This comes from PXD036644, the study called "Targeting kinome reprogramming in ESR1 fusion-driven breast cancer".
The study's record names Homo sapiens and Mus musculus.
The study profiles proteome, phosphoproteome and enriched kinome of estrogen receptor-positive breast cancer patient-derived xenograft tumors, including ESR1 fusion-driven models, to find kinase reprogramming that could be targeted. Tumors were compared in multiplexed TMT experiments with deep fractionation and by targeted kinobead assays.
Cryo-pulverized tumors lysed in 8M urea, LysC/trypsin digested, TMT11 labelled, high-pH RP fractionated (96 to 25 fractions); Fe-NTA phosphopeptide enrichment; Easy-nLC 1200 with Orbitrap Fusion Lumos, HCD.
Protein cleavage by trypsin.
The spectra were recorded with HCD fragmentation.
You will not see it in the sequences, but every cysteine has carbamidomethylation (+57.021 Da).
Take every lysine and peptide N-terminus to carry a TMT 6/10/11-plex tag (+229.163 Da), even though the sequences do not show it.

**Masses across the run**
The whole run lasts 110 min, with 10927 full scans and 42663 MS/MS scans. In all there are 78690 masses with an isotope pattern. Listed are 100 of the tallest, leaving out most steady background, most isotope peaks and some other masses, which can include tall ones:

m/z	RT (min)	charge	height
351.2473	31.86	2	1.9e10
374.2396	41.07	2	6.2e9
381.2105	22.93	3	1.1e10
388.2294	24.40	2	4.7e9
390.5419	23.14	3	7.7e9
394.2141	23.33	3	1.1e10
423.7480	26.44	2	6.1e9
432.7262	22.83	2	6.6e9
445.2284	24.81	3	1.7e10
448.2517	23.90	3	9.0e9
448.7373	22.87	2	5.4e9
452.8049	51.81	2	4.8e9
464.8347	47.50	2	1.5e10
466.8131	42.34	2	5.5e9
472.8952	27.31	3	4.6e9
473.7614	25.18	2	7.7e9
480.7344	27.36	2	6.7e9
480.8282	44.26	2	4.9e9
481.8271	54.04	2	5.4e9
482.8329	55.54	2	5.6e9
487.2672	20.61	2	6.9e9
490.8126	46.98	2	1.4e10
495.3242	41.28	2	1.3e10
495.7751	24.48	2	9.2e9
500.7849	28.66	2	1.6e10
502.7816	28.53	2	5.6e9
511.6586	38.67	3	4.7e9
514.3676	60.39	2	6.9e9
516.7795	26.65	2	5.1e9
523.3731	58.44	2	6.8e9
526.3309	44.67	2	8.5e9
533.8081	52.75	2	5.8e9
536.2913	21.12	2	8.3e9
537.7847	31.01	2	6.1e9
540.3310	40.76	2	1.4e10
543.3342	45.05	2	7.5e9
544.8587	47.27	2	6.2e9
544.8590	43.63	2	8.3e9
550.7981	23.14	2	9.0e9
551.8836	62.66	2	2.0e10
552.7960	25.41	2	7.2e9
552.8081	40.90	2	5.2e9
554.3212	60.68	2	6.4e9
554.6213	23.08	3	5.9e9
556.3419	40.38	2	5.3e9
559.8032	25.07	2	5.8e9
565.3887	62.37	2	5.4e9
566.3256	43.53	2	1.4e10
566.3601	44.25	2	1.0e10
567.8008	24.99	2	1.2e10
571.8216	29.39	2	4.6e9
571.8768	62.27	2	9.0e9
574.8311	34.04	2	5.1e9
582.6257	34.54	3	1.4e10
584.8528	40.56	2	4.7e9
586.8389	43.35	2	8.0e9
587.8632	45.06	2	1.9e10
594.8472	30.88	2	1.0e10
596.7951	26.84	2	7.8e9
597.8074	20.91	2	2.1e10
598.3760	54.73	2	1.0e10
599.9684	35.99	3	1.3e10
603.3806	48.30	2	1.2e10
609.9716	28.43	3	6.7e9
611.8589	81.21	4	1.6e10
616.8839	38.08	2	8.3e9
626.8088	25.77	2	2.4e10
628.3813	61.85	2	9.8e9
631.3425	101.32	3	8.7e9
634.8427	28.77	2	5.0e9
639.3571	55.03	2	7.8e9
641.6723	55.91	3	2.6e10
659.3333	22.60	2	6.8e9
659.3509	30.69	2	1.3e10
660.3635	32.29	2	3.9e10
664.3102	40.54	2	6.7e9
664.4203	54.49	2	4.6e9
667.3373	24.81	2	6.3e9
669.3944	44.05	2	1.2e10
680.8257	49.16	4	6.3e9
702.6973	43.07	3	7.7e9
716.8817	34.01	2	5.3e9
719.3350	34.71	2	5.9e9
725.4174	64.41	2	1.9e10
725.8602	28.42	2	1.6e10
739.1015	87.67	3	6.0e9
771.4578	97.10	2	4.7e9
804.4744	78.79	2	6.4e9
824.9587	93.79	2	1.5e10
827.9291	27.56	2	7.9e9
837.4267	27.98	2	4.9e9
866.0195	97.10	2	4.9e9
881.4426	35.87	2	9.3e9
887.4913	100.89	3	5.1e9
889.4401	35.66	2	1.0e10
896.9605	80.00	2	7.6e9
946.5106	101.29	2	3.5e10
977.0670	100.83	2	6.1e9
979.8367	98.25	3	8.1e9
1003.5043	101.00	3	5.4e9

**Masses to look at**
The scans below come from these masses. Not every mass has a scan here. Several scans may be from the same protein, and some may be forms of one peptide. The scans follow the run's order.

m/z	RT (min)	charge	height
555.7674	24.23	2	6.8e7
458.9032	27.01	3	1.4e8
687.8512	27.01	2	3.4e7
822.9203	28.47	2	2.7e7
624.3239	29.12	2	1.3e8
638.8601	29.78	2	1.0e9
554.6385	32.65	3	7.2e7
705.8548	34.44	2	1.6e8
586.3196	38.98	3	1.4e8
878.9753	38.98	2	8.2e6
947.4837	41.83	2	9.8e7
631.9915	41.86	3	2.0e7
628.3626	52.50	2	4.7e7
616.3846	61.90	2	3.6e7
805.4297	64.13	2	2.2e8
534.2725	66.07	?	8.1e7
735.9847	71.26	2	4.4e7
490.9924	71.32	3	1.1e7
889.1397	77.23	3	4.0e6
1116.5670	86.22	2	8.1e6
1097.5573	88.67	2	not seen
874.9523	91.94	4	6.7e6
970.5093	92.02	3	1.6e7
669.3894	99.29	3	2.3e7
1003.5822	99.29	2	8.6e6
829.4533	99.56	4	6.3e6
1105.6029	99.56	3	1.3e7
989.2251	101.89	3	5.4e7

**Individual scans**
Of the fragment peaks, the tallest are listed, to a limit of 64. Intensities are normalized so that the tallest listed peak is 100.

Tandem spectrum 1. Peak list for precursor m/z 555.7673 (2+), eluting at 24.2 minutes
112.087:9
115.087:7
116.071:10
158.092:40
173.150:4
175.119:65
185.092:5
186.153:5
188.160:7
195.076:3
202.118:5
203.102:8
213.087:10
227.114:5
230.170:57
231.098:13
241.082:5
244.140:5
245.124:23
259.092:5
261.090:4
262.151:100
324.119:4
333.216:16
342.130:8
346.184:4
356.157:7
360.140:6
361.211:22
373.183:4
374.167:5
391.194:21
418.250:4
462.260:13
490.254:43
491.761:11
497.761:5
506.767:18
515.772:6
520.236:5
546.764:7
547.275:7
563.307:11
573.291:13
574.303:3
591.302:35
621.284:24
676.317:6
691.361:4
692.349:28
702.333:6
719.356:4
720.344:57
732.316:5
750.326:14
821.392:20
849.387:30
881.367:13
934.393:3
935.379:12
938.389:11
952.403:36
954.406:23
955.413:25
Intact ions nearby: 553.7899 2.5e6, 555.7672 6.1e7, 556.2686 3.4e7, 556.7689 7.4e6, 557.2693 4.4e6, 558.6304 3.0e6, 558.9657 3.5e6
Suggested sequence: METEESR
Conf.: confident
Source protein: GTP-binding protein 4 (GTPBP4, Q9BZE4)
Peak assignments:
175.119 y1
262.151 y2
391.194 y3
520.236 y4
621.284 y5
750.326 y6
361.211 b1
490.254 b2
591.302 b3
720.344 b4
849.387 b5
158.092 y1-NH3
244.140 y2-H2O
245.124 y2-NH3
373.183 y3-H2O
374.167 y3-NH3
732.316 y6-H2O
573.291 b3-H2O
702.333 b4-H2O
333.216 a1
462.260 a2
563.307 a3
692.349 a4
821.392 a5
546.764 precursor-H2O^2
203.102 internal-ET-CO
213.087 internal-ET-H2O
231.098 internal-ET
241.082 internal-EE-H2O
259.092 internal-EE
342.130 internal-ETE-H2O
360.140 internal-ETE
112.087 immonium R-NH3
230.170 intact tag

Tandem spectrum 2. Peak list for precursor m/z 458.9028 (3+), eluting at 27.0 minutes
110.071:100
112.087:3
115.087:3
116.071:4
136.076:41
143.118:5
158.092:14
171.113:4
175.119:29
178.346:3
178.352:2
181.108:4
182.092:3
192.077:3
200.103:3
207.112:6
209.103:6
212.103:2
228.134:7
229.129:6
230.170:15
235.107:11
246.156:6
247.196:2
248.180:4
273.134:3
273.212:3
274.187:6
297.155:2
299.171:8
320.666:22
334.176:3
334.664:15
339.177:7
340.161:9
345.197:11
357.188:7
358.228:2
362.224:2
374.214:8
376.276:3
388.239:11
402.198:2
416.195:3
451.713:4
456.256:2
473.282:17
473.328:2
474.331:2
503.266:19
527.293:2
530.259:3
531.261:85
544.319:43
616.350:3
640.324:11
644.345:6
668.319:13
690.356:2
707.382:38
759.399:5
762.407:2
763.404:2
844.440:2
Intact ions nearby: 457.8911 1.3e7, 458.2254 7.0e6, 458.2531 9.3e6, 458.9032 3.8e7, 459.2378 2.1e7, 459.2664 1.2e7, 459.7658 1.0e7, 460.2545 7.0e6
Suggested sequence: DDAHYAVQAR
Conf.: confident
Source protein: GTP-binding protein 4 (GTPBP4, Q9BZE4)
Peak assignments:
175.119 y1
246.156 y2
374.214 y3
473.282 y4
544.319 y5
707.382 y6
844.440 y7
345.197 b1
531.261 b3
668.319 b4
334.664 b4^2
416.195 b5^2
451.713 b6^2
158.092 y1-NH3
229.129 y2-NH3
357.188 y3-NH3
456.256 y4-NH3
527.293 y5-NH3
690.356 y6-NH3
503.266 a3
640.324 a4
143.118 internal-AV-CO
171.113 internal-AV
181.108 internal-AH-CO
200.103 internal-QA
207.112 internal-YA-CO
209.103 internal-AH
228.134 internal-VQ
235.107 internal-YA
299.171 internal-AVQ
334.176 internal-YAV
110.071 immonium H
112.087 immonium R-NH3
136.076 immonium Y
230.170 intact tag

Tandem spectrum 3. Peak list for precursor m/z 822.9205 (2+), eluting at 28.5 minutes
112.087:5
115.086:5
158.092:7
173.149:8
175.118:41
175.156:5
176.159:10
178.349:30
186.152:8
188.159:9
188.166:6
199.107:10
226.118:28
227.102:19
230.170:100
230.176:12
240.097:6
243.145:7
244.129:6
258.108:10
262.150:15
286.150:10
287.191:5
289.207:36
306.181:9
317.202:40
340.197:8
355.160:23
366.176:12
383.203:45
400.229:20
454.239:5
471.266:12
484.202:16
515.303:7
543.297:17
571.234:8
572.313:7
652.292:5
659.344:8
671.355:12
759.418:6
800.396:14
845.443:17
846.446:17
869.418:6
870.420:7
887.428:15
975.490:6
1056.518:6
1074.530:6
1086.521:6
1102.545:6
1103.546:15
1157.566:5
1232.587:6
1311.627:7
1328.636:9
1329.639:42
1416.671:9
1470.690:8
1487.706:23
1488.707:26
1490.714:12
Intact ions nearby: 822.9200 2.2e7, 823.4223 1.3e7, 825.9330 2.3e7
Suggested sequence: SPEQESVSTAPQR
Conf.: confident
Source protein: Spartin (Spart, Q8R1X6, Mus musculus)
Peak assignments:
175.118 y1
400.229 y3
471.266 y4
572.313 y5
659.344 y6
845.443 y8
1102.545 y10
1328.636 y12
317.202 b1
543.297 b3
671.355 b4
800.396 b5
887.428 b6
158.092 y1-NH3
286.150 y2-NH3
383.203 y3-NH3
454.239 y4-NH3
869.418 b6-H2O
289.207 a1
515.303 a3
355.160 internal-PEQ
484.202 internal-PEQE
571.234 internal-PEQES
112.087 immonium R-NH3
230.170 intact tag
846.446 y8 M+1

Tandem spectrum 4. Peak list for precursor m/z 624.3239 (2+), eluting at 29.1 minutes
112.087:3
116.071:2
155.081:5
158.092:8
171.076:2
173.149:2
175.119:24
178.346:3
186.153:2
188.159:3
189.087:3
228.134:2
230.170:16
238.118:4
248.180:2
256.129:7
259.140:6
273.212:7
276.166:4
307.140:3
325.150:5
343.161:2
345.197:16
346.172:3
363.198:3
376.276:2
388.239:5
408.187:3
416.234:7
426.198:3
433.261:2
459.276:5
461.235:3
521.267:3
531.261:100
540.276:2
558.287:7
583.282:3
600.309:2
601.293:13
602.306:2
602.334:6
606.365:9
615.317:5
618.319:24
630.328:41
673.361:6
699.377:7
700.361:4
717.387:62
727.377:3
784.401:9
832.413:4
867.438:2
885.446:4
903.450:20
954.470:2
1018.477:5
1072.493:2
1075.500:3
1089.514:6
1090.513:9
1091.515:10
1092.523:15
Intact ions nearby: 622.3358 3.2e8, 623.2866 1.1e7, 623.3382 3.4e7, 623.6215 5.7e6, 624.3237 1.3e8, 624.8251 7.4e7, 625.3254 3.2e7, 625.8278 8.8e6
Suggested sequence: DADVPGTSTR
Conf.: confident
Source protein: PH-interacting protein (PHIP, Q8WWQ0)
Peak assignments:
175.119 y1
276.166 y2
363.198 y3
521.267 y5
618.319 y6
717.387 y7
832.413 y8
903.450 y9
345.197 b1
416.234 b2
531.261 b3
630.328 b4
727.377 b5
784.401 b6
885.446 b7
158.092 y1-NH3
259.140 y2-NH3
346.172 y3-NH3
600.309 y6-H2O
601.293 y6-NH3
699.377 y7-H2O
700.361 y7-NH3
867.438 b7-H2O
954.470 b8-H2O
388.239 a2
602.334 a4
615.317 precursor-H2O^2
155.081 internal-PG
171.076 internal-TS-H2O
189.087 internal-TS
238.118 internal-PGT-H2O
256.129 internal-PGT
343.161 internal-PGTS
112.087 immonium R-NH3
230.170 intact tag

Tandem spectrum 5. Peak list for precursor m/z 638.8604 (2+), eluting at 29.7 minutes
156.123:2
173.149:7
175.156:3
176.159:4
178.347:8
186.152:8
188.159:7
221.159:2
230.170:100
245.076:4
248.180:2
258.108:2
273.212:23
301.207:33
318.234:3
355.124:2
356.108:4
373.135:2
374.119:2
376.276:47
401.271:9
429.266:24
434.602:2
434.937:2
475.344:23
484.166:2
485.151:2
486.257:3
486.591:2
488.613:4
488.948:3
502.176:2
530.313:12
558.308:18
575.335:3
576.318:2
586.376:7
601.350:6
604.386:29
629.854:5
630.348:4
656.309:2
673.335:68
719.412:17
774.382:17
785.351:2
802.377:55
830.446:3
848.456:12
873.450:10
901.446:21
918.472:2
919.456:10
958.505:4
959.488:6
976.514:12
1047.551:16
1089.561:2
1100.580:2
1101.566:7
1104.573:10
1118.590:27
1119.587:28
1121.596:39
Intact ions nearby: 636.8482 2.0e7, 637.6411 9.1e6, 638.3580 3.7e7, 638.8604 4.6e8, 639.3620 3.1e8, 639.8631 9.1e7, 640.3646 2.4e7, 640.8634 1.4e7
Suggested sequence: AQEDEVK
Conf.: confident
Source protein: Sec1 family domain-containing protein 1 (Scfd1, Q8BRF7, Mus musculus)
Peak assignments:
376.276 y1
475.344 y2
604.386 y3
719.412 y4
848.456 y5
976.514 y6
301.207 b1
429.266 b2
558.308 b3
673.335 b4
802.377 b5
901.446 b6
586.376 y3-H2O
830.446 y5-H2O
958.505 y6-H2O
959.488 y6-NH3
656.309 b4-NH3
785.351 b5-NH3
273.212 a1
401.271 a2
530.313 a3
774.382 a5
873.450 a6
629.854 precursor-H2O^2
630.348 precursor-NH3^2
245.076 internal-ED
258.108 internal-QE
355.124 internal-QED-H2O
356.108 internal-EDE-H2O
373.135 internal-QED
374.119 internal-EDE
502.176 internal-QEDE
230.170 intact tag

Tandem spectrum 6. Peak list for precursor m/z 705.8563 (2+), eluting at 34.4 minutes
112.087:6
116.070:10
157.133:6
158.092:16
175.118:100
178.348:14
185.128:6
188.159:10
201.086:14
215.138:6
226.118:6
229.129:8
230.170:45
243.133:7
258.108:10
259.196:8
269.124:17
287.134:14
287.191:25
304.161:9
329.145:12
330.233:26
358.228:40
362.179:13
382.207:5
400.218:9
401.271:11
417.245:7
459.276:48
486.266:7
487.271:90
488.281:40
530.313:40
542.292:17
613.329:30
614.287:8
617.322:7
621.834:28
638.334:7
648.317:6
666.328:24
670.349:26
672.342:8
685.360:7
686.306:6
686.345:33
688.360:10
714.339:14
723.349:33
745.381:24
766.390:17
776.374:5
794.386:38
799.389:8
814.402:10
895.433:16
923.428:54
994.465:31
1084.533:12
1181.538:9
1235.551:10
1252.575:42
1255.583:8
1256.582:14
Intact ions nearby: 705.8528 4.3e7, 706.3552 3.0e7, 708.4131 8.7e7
Suggested sequence: unknown

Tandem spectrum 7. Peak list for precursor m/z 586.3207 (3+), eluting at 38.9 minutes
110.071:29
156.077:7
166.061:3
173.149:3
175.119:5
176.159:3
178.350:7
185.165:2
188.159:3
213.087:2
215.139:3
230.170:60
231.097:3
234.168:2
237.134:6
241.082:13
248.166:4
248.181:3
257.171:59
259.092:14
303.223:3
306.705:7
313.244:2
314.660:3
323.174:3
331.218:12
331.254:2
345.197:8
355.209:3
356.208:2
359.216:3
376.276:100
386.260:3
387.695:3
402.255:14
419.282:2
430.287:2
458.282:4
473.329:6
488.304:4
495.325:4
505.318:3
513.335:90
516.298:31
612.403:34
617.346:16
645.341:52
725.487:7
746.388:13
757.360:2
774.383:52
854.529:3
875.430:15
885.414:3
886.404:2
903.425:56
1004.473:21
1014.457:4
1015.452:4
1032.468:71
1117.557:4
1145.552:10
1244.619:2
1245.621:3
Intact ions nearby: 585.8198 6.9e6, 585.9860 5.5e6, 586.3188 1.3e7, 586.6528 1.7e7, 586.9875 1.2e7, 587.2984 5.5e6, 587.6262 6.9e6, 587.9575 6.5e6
Suggested sequence: TANEEEEIVHK
Conf.: confident
Source protein: Protein-lysine N-trimethyltransferase SMYD5 (SMYD5, Q6GMV2)
Peak assignments:
376.276 y1
513.335 y2
257.171 y2^2
612.403 y3
306.705 y3^2
725.487 y4
854.529 y5
331.218 b1
402.255 b2
516.298 b3
645.341 b4
774.383 b5
903.425 b6
1032.468 b7
1145.552 b8
1244.619 b9
495.325 y2-H2O
757.360 b5-NH3
885.414 b6-H2O
886.404 b6-NH3
1014.457 b7-H2O
303.223 a1
488.304 a3
617.346 a4
746.388 a5
875.430 a6
1004.473 a7
1117.557 a8
231.097 internal-EE-CO
237.134 internal-VH
241.082 internal-EE-H2O
259.092 internal-EE
110.071 immonium H
230.170 intact tag
1015.452 b7-H2O M+1
1245.621 b9 M+1

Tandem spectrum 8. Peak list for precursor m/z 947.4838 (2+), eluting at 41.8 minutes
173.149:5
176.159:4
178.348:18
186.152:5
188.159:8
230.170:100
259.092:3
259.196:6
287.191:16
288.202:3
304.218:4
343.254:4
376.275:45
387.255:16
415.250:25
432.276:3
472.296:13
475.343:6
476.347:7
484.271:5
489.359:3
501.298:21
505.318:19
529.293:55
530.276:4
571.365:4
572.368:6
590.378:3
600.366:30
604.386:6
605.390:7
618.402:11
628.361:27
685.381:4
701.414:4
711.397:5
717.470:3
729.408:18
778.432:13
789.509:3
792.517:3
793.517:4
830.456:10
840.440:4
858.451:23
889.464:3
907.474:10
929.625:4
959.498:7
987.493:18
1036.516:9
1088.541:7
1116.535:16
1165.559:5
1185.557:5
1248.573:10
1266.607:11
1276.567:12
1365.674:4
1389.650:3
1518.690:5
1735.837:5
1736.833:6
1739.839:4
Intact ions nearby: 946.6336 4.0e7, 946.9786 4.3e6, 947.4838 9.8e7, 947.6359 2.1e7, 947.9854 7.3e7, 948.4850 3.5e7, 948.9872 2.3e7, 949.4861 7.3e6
Suggested sequence: GQNVTEEECLEK
Conf.: confident
Source protein: Glycolipid transfer protein (GLTP, Q9NZD2)
Peak assignments:
376.275 y1
505.318 y2
618.402 y3
778.432 y4
907.474 y5
1036.516 y6
1165.559 y7
1266.607 y8
1365.674 y9
287.191 b1
415.250 b2
529.293 b3
628.361 b4
729.408 b5
858.451 b6
987.493 b7
1116.535 b8
1276.567 b9
1389.650 b10
1518.690 b11
889.464 y5-H2O
711.397 b5-H2O
840.440 b6-H2O
259.196 a1
387.255 a2
501.298 a3
600.366 a4
701.414 a5
830.456 a6
959.498 a7
1088.541 a8
1248.573 a9
259.092 internal-EE
230.170 intact tag

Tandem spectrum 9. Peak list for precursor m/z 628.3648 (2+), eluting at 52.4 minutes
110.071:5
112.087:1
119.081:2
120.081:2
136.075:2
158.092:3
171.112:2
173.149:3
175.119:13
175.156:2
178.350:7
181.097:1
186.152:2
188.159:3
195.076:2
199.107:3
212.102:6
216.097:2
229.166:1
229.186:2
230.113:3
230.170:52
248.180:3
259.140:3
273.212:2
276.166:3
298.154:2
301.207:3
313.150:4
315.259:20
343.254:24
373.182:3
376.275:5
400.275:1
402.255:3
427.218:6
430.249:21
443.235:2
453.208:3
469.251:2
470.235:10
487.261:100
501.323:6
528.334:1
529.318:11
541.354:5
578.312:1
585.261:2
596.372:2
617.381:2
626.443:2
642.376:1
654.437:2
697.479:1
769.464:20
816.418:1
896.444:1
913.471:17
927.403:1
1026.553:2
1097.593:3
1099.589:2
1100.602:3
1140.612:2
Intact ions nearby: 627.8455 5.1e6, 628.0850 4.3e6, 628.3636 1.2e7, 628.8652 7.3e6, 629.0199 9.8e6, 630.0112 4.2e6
Suggested sequence: LPTIDPNTR
Conf.: confident
Source protein: GTP-binding protein 4 (GTPBP4, Q9BZE4)
Peak assignments:
175.119 y1
276.166 y2
487.261 y4
816.418 y7
913.471 y8
343.254 b1
541.354 b3
654.437 b4
769.464 b5
158.092 y1-NH3
259.140 y2-NH3
373.182 y3-NH3
469.251 y4-H2O
470.235 y4-NH3
585.261 y5-NH3
896.444 y8-NH3
315.259 a1
626.443 a4
171.112 internal-PT-CO
181.097 internal-PT-H2O
199.107 internal-PT
212.102 internal-PN
216.097 internal-NT
313.150 internal-PNT
427.218 internal-PTID
112.087 immonium R-NH3
230.170 intact tag

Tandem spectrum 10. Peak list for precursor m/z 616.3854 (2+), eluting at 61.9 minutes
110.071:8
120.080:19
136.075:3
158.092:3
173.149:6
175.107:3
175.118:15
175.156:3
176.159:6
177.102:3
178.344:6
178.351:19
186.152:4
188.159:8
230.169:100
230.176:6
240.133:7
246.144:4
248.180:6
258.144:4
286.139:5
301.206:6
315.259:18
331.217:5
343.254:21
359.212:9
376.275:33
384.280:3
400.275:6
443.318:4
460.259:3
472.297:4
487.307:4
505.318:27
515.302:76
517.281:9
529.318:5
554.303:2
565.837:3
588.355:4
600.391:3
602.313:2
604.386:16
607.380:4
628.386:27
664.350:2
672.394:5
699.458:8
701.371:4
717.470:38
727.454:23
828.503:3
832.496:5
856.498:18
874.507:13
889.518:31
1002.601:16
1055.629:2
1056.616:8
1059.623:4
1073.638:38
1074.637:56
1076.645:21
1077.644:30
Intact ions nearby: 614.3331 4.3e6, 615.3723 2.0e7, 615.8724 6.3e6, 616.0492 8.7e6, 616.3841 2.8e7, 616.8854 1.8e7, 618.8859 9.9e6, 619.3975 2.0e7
Suggested sequence: LGDLVEK
Conf.: confident
Source protein: Beclin 1-associated autophagy-related key regulator (ATG14, Q6ZNE5)
Peak assignments:
376.275 y1
505.318 y2
604.386 y3
717.470 y4
832.496 y5
889.518 y6
343.254 b1
400.275 b2
515.302 b3
628.386 b4
727.454 b5
856.498 b6
699.458 y4-H2O
315.259 a1
487.307 a3
600.391 a4
828.503 a6
607.380 precursor-H2O^2
286.139 internal-GDL
230.169 intact tag

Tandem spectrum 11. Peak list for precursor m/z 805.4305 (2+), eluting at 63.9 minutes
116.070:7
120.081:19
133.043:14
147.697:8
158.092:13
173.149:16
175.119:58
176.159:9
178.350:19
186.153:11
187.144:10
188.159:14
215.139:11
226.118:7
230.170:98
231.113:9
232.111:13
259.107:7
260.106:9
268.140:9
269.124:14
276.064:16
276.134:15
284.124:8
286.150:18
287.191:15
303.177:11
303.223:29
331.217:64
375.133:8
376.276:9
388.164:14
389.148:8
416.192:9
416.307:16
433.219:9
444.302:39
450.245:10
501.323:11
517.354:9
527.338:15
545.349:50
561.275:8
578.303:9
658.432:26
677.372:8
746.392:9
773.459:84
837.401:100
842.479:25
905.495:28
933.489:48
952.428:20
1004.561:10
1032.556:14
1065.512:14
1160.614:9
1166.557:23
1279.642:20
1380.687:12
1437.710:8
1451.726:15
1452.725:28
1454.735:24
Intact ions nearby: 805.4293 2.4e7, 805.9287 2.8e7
Suggested sequence: TLTIDCVQFQR
Conf.: confident
Source protein: Carnitine O-palmitoyltransferase 2, mitochondrial (CPT2, P23786)
Peak assignments:
175.119 y1
303.177 y2
450.245 y3
578.303 y4
677.372 y5
837.401 y6
952.428 y7
1065.512 y8
1166.557 y9
1279.642 y10
331.217 b1
444.302 b2
545.349 b3
658.432 b4
773.459 b5
933.489 b6
1032.556 b7
1160.614 b8
158.092 y1-NH3
286.150 y2-NH3
433.219 y3-NH3
561.275 y4-NH3
527.338 b3-H2O
303.223 a1
416.307 a2
517.354 a3
905.495 a6
1004.561 a7
187.144 internal-LT-CO
215.139 internal-LT
232.111 internal-CV-CO
260.106 internal-CV
276.064 internal-DC
276.134 internal-QF
375.133 internal-DCV
388.164 internal-CVQ
389.148 internal-IDC
120.081 immonium F
133.043 immonium C(cam)
230.170 intact tag

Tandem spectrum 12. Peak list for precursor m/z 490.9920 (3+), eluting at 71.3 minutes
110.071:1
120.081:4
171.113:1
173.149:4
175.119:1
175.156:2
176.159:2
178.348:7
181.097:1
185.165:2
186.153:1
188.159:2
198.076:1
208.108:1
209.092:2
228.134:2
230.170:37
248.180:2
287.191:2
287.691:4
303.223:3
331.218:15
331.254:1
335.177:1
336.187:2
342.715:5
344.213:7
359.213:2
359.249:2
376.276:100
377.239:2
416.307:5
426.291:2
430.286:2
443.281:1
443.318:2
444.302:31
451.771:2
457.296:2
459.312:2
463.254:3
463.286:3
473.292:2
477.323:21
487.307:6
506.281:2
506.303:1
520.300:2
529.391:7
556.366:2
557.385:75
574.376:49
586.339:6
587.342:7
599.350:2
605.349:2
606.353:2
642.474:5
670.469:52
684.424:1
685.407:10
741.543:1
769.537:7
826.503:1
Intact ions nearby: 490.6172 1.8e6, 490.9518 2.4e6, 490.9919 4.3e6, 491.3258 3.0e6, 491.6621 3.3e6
Suggested sequence: TILLVQPTK
Conf.: confident
Source protein: Enhancer of rudimentary homolog (ERH, P84090)
Peak assignments:
376.276 y1
477.323 y2
574.376 y3
287.691 y3^2
331.218 b1
444.302 b2
557.385 b3
670.469 b4
769.537 b5
359.249 y1-NH3
459.312 y2-H2O
556.366 y3-H2O
684.424 y4-H2O
685.407 y4-NH3
342.715 y4-H2O^2
426.291 b2-H2O
303.223 a1
416.307 a2
529.391 a3
642.474 a4
741.543 a5
228.134 internal-VQ
230.170 intact tag

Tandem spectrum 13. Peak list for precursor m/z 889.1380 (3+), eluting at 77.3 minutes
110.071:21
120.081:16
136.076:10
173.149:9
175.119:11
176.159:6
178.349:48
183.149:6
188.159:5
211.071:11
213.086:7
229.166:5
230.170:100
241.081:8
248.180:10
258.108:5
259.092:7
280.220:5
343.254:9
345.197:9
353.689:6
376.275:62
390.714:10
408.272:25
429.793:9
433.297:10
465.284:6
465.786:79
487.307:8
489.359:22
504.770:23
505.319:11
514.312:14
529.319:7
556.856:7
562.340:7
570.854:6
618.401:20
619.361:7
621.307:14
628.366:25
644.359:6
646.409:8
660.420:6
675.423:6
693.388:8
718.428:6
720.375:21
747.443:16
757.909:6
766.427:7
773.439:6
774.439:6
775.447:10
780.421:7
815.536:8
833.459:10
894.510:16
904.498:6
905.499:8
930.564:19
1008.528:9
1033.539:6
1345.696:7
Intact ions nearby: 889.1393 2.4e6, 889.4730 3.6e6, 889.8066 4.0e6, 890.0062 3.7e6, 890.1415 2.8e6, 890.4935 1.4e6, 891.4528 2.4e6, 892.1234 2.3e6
Suggested sequence: KIDDPIDEEEEFEELK
Conf.: confident
Source protein: PH-interacting protein (PHIP, Q8WWQ0)
Peak assignments:
376.275 y1
489.359 y2
618.401 y3
747.443 y4
894.510 y5
815.536 b3
408.272 b3^2
930.564 b4
465.786 b4^2
514.312 b5^2
570.854 b6^2
628.366 b7^2
562.340 b6-NH3^2
619.361 b7-H2O^2
120.081 immonium F
230.170 intact tag

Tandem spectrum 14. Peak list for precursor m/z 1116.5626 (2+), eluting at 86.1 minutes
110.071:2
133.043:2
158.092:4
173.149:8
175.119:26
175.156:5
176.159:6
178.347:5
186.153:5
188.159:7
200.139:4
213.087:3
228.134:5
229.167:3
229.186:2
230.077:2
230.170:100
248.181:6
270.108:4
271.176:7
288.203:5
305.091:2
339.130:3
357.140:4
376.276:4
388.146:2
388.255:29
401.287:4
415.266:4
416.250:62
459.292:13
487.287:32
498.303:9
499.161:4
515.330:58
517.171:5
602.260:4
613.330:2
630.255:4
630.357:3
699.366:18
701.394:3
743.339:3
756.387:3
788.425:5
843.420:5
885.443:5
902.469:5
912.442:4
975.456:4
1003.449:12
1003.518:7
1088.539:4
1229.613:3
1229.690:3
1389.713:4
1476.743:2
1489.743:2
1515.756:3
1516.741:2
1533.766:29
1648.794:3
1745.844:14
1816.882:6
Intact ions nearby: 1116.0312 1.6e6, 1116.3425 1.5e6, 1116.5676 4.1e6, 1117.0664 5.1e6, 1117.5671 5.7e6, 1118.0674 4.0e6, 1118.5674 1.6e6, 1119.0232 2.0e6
Suggested sequence: WAPDGSCILTNSADNILR
Conf.: confident
Source protein: Telomerase Cajal body protein 1 (WRAP53, Q9BUR4)
Peak assignments:
175.119 y1
288.203 y2
401.287 y3
515.330 y4
630.357 y5
701.394 y6
788.425 y7
902.469 y8
1003.518 y9
1229.690 y11
1389.713 y12
1476.743 y13
1533.766 y14
1648.794 y15
1745.844 y16
1816.882 y17
416.250 b1
487.287 b2
699.366 b4
756.387 b5
843.420 b6
1003.449 b7
1229.613 b9
158.092 y1-NH3
271.176 y2-NH3
498.303 y4-NH3
613.330 y5-NH3
885.443 y8-NH3
1515.756 y14-H2O
1516.741 y14-NH3
388.255 a1
459.292 a2
975.456 a7
200.139 internal-NI-CO
213.087 internal-PD
228.134 internal-NI
230.077 internal-DN
270.108 internal-PDG
305.091 internal-GSC
357.140 internal-PDGS
388.146 internal-NSAD
517.171 internal-PDGSC
630.255 internal-PDGSCI
133.043 immonium C(cam)
230.170 intact tag

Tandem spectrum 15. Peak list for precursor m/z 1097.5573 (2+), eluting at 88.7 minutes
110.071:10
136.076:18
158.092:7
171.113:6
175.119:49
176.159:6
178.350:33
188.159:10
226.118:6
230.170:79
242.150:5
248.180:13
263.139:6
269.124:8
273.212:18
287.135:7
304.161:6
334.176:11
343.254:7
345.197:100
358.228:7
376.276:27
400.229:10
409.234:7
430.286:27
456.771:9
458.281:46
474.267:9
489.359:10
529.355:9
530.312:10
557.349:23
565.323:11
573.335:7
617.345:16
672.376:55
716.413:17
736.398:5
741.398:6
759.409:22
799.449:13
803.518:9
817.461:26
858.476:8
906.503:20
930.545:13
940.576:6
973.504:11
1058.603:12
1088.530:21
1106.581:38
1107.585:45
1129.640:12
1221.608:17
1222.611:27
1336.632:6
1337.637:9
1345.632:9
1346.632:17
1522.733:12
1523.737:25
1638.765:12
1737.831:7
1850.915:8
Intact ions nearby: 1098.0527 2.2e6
Suggested sequence: DLVDSVDDAEGLYVAVER
Conf.: confident
Source protein: Beclin 1-associated autophagy-related key regulator (ATG14, Q6ZNE5)
Peak assignments:
175.119 y1
304.161 y2
474.267 y4
573.335 y5
736.398 y6
906.503 y8
1106.581 y10
1221.608 y11
1336.632 y12
1522.733 y14
345.197 b1
458.281 b2
557.349 b3
672.376 b4
759.409 b5
858.476 b6
973.504 b7
1088.530 b8
1345.632 b11
158.092 y1-NH3
287.135 y2-NH3
741.398 b5-H2O
430.286 a2
529.355 a3
171.113 internal-GL
263.139 internal-YV
334.176 internal-GLY
136.076 immonium Y
230.170 intact tag
1107.585 y10 M+1
1337.637 y12 M+1

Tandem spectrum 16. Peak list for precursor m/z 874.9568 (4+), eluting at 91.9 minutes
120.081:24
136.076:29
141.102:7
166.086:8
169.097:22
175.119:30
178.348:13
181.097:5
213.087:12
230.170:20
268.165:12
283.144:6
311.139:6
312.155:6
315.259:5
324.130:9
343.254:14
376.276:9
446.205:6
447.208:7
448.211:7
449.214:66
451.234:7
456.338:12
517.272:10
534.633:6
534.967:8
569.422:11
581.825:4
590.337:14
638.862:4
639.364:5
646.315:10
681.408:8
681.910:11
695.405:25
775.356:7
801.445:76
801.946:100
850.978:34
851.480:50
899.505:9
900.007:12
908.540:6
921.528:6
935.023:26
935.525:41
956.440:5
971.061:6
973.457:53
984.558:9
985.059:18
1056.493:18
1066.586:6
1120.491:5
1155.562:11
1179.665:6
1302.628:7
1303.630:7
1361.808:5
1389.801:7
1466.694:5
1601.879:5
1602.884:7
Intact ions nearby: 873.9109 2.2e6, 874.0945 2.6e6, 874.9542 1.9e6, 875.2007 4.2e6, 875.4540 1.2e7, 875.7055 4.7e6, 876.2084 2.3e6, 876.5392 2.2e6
Suggested sequence: LLLHSDRDPIPDVPAVYFVM(ox)PTEENIDR
Conf.: confident
Source protein: Sec1 family domain-containing protein 1 (Scfd1, Q8BRF7, Mus musculus)
Peak assignments:
175.119 y1
517.272 y4
646.315 y5
775.356 y6
973.457 y8
1120.491 y9
343.254 b1
456.338 b2
569.422 b3
908.540 b6
1179.665 b8
590.337 b8^2
638.862 b9^2
1389.801 b10
695.405 b10^2
1601.879 b12
801.445 b12^2
534.633 b12^3
850.978 b13^2
899.505 b14^2
935.023 b15^2
984.558 b16^2
1056.493 y9-CH4SO
1155.562 y10-CH4SO
1302.628 y11-CH4SO
581.825 b8-NH3^2
315.259 a1
1361.808 a10
141.102 internal-PA-CO
169.097 internal-PA
213.087 internal-DP
268.165 internal-VPA
283.144 internal-YF-CO
311.139 internal-YF
312.155 internal-PDV
120.081 immonium F
136.076 immonium Y
230.170 intact tag
534.967 b12^3 M+1
639.364 b9^2 M+1
801.946 b12^2 M+1
851.480 b13^2 M+1
900.007 b14^2 M+1
935.525 b15^2 M+1
985.059 b16^2 M+1
1303.630 y11-CH4SO M+1
1602.884 b12 M+1

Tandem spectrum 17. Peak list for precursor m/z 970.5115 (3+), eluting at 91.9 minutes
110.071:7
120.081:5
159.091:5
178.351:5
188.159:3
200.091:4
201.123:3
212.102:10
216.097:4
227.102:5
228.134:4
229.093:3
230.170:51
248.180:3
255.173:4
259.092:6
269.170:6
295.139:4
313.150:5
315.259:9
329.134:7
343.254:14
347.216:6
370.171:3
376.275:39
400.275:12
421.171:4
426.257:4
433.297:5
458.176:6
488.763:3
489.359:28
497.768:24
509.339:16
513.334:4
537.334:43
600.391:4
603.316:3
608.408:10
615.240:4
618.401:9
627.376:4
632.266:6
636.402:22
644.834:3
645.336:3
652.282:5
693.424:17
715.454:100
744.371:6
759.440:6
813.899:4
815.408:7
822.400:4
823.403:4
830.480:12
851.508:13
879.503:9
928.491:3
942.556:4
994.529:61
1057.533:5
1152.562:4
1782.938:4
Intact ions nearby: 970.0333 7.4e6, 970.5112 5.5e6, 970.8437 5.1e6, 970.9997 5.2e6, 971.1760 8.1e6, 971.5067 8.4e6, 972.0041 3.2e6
Suggested sequence: IGHVGWDPNTGFDLNNLDPELK
Conf.: confident
Source protein: Actin nucleation-promoting factor WASL (WASL, O00401)
Peak assignments:
376.275 y1
489.359 y2
618.401 y3
715.454 y4
830.480 y5
343.254 b1
400.275 b2
537.334 b3
269.170 b3^2
636.402 b4
693.424 b5
347.216 b5^2
879.503 b6
994.529 b7
497.768 b7^2
603.316 b9^2
600.391 y3-H2O
488.763 b7-H2O^2
644.834 b10-H2O^2
315.259 a1
509.339 a3
608.408 a4
851.508 a6
212.102 internal-PN
216.097 internal-NT
227.102 internal-PE
228.134 internal-LN
229.093 internal-NN
295.139 internal-PNT-H2O
313.150 internal-PNT
370.171 internal-PNTG
421.171 internal-TGFD
632.266 internal-PNTGFD
110.071 immonium H
120.081 immonium F
159.091 immonium W
230.170 intact tag
645.336 b10-H2O^2 M+1

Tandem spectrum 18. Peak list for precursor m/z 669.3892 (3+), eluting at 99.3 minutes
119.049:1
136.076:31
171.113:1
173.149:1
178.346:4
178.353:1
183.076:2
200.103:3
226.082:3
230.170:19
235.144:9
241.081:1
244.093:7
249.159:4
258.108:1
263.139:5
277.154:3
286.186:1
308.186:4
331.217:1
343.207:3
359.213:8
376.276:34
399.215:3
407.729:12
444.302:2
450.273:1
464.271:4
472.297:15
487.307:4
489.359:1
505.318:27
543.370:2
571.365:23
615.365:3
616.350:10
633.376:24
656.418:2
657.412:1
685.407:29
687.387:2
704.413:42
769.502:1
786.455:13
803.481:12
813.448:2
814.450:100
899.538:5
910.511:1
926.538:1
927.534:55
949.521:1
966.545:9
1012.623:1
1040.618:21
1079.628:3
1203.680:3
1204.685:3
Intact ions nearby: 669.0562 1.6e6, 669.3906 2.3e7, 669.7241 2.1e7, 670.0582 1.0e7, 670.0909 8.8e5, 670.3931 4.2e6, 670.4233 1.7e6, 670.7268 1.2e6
Suggested sequence: ELVNEIIYVAQEK
Conf.: confident
Source protein: Very large A-kinase anchor protein (CRYBG3, Q68DQ2)
Peak assignments:
376.276 y1
505.318 y2
633.376 y3
704.413 y4
803.481 y5
966.545 y6
1079.628 y7
359.213 b1
472.297 b2
571.365 b3
685.407 b4
814.450 b5
927.534 b6
1040.618 b7
1203.680 b8
487.307 y2-H2O
615.365 y3-H2O
616.350 y3-NH3
308.186 y3-H2O^2
687.387 y4-NH3
786.455 y5-NH3
949.521 y6-NH3
910.511 b6-NH3
331.217 a1
444.302 a2
543.370 a3
657.412 a4
899.538 a6
1012.623 a7
171.113 internal-VA
200.103 internal-AQ
226.082 internal-NE-H2O
235.144 internal-YV-CO
244.093 internal-NE
249.159 internal-IY-CO
258.108 internal-QE
263.139 internal-YV
277.154 internal-IY
136.076 immonium Y
230.170 intact tag
1204.685 b8 M+1

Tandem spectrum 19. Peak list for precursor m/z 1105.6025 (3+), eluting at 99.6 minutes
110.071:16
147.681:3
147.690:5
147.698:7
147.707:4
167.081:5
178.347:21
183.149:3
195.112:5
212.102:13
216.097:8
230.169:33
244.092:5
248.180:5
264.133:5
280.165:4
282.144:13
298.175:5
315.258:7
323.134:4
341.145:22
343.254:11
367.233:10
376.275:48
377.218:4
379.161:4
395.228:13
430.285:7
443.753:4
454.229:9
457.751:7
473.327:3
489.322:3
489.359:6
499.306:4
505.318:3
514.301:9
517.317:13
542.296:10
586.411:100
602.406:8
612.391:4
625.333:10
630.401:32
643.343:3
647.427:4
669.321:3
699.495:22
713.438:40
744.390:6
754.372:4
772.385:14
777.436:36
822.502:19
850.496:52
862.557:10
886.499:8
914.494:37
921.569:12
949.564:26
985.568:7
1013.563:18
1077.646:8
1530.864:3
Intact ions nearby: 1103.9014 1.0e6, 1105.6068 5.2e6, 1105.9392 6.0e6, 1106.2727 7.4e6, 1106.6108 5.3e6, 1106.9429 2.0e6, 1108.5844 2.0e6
Suggested sequence: ISSLM(ox)HVPPSLFTEPNEISQYLPIK
Conf.: confident
Source protein: TIP41-like protein (TIPRL, O75663)
Peak assignments:
376.275 y1
489.359 y2
586.411 y3
699.495 y4
862.557 y5
1077.646 y7
1530.864 y11
343.254 b1
430.285 b2
517.317 b3
630.401 b4
777.436 b5
914.494 b6
457.751 b6^2
1013.563 b7
499.306 b3-H2O
612.391 b4-H2O
713.438 b5-CH4SO
850.496 b6-CH4SO
949.564 b7-CH4SO
315.258 a1
489.322 a3
602.406 a4
886.499 a6
985.568 a7
195.112 internal-PP
212.102 internal-PN
216.097 internal-SQ
244.092 internal-NE
264.133 internal-PPS-H2O
280.165 internal-PSL-H2O
282.144 internal-PPS
298.175 internal-PSL
323.134 internal-EPN-H2O
341.145 internal-EPN
379.161 internal-SQY
395.228 internal-PPSL
454.229 internal-PNEI
542.296 internal-PPSLF
643.343 internal-PPSLFT
669.321 internal-PNEISQ
110.071 immonium H
230.169 intact tag

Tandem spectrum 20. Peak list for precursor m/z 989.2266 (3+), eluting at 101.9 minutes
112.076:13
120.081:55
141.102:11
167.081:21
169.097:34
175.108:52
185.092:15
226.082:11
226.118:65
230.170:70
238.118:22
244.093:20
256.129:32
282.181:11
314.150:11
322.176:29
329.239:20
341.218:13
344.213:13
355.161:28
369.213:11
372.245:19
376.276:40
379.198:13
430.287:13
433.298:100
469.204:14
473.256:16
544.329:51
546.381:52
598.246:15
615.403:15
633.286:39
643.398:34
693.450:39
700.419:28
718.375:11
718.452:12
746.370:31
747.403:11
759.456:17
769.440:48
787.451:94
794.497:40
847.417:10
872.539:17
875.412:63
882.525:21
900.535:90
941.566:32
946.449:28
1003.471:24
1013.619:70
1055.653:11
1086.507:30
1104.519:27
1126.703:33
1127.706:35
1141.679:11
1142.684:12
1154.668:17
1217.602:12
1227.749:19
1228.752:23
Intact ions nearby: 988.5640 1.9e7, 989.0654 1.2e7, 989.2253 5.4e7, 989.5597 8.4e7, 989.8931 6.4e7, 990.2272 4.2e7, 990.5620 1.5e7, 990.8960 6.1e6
Suggested sequence: VTNVGSLLLTPQENESLFTFLGK
Conf.: confident
Source protein: Actin nucleation-promoting factor WASL (WASL, O00401)
Peak assignments:
376.276 y1
433.298 y2
546.381 y3
693.450 y4
794.497 y5
941.566 y6
1141.679 y8
329.239 b1
430.287 b2
544.329 b3
643.398 b4
700.419 b5
787.451 b6
900.535 b7
1013.619 b8
1126.703 b9
1227.749 b10
769.440 b6-H2O
882.525 b7-H2O
615.403 a4
759.456 a6
872.539 a7
226.082 internal-EN-H2O
226.118 internal-PQ
244.093 internal-EN
355.161 internal-PQE
469.204 internal-PQEN
598.246 internal-PQENE
120.081 immonium F
230.170 intact tag
1127.706 b9 M+1
1142.684 y8 M+1
1228.752 b10 M+1

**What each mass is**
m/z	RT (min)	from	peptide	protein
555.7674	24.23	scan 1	METEESR	GTPBP4
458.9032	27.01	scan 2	DDAHYAVQAR	GTPBP4
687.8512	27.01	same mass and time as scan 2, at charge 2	DDAHYAVQAR	GTPBP4
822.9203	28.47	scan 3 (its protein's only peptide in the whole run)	SPEQESVSTAPQR	Spart (rests on one peptide)
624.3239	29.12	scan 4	DADVPGTSTR	PHIP
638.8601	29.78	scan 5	AQEDEVK	Scfd1
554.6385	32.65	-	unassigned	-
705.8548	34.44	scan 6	unassigned	-
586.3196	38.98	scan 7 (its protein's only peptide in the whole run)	TANEEEEIVHK	SMYD5 (rests on one peptide)
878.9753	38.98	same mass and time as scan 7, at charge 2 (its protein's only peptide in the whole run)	TANEEEEIVHK	SMYD5 (rests on one peptide)
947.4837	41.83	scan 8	GQNVTEEECLEK	GLTP
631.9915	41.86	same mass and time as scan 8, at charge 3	GQNVTEEECLEK	GLTP
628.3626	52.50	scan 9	LPTIDPNTR	GTPBP4
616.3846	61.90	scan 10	LGDLVEK	ATG14
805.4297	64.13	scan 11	TLTIDCVQFQR	CPT2
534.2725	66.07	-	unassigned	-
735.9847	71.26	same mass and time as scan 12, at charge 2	TILLVQPTK	ERH
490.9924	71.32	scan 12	TILLVQPTK	ERH
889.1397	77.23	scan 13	KIDDPIDEEEEFEELK	PHIP
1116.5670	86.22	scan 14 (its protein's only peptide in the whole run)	WAPDGSCILTNSADNILR	WRAP53 (rests on one peptide)
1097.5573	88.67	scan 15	DLVDSVDDAEGLYVAVER	ATG14
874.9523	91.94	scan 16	LLLHSDRDPIPDVPAVYFVM(ox)PTEENIDR	Scfd1
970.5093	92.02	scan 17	IGHVGWDPNTGFDLNNLDPELK	WASL
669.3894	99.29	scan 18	ELVNEIIYVAQEK	CRYBG3
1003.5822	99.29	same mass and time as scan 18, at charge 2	ELVNEIIYVAQEK	CRYBG3
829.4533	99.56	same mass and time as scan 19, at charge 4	ISSLM(ox)HVPPSLFTEPNEISQYLPIK	TIPRL
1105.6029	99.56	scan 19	ISSLM(ox)HVPPSLFTEPNEISQYLPIK	TIPRL
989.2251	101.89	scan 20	VTNVGSLLLTPQENESLFTFLGK	WASL

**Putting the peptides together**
- Scans 1, 2 and 9: 3 peptides of GTP-binding protein 4 (GTPBP4, Q9BZE4). These scans cover residues 161-169, 388-394 and 535-544 of its 634 residues.
- Scans 4 and 13: 2 peptides of PH-interacting protein (PHIP, Q8WWQ0). These scans cover residues 1289-1298 and 1745-1760 of its 1821 residues.
- Scans 5 and 16: 2 peptides of Sec1 family domain-containing protein 1 (Scfd1, Q8BRF7, Mus musculus). These scans cover residues 71-98 and 347-353 of its 639 residues.
- Scans 10 and 15: 2 peptides of Beclin 1-associated autophagy-related key regulator (ATG14, Q6ZNE5). These scans cover residues 25-42 and 172-178 of its 492 residues.
- Scans 17 and 20: 2 peptides of Actin nucleation-promoting factor WASL (WASL, O00401). These scans cover residues 14-36 and 212-233 of its 505 residues.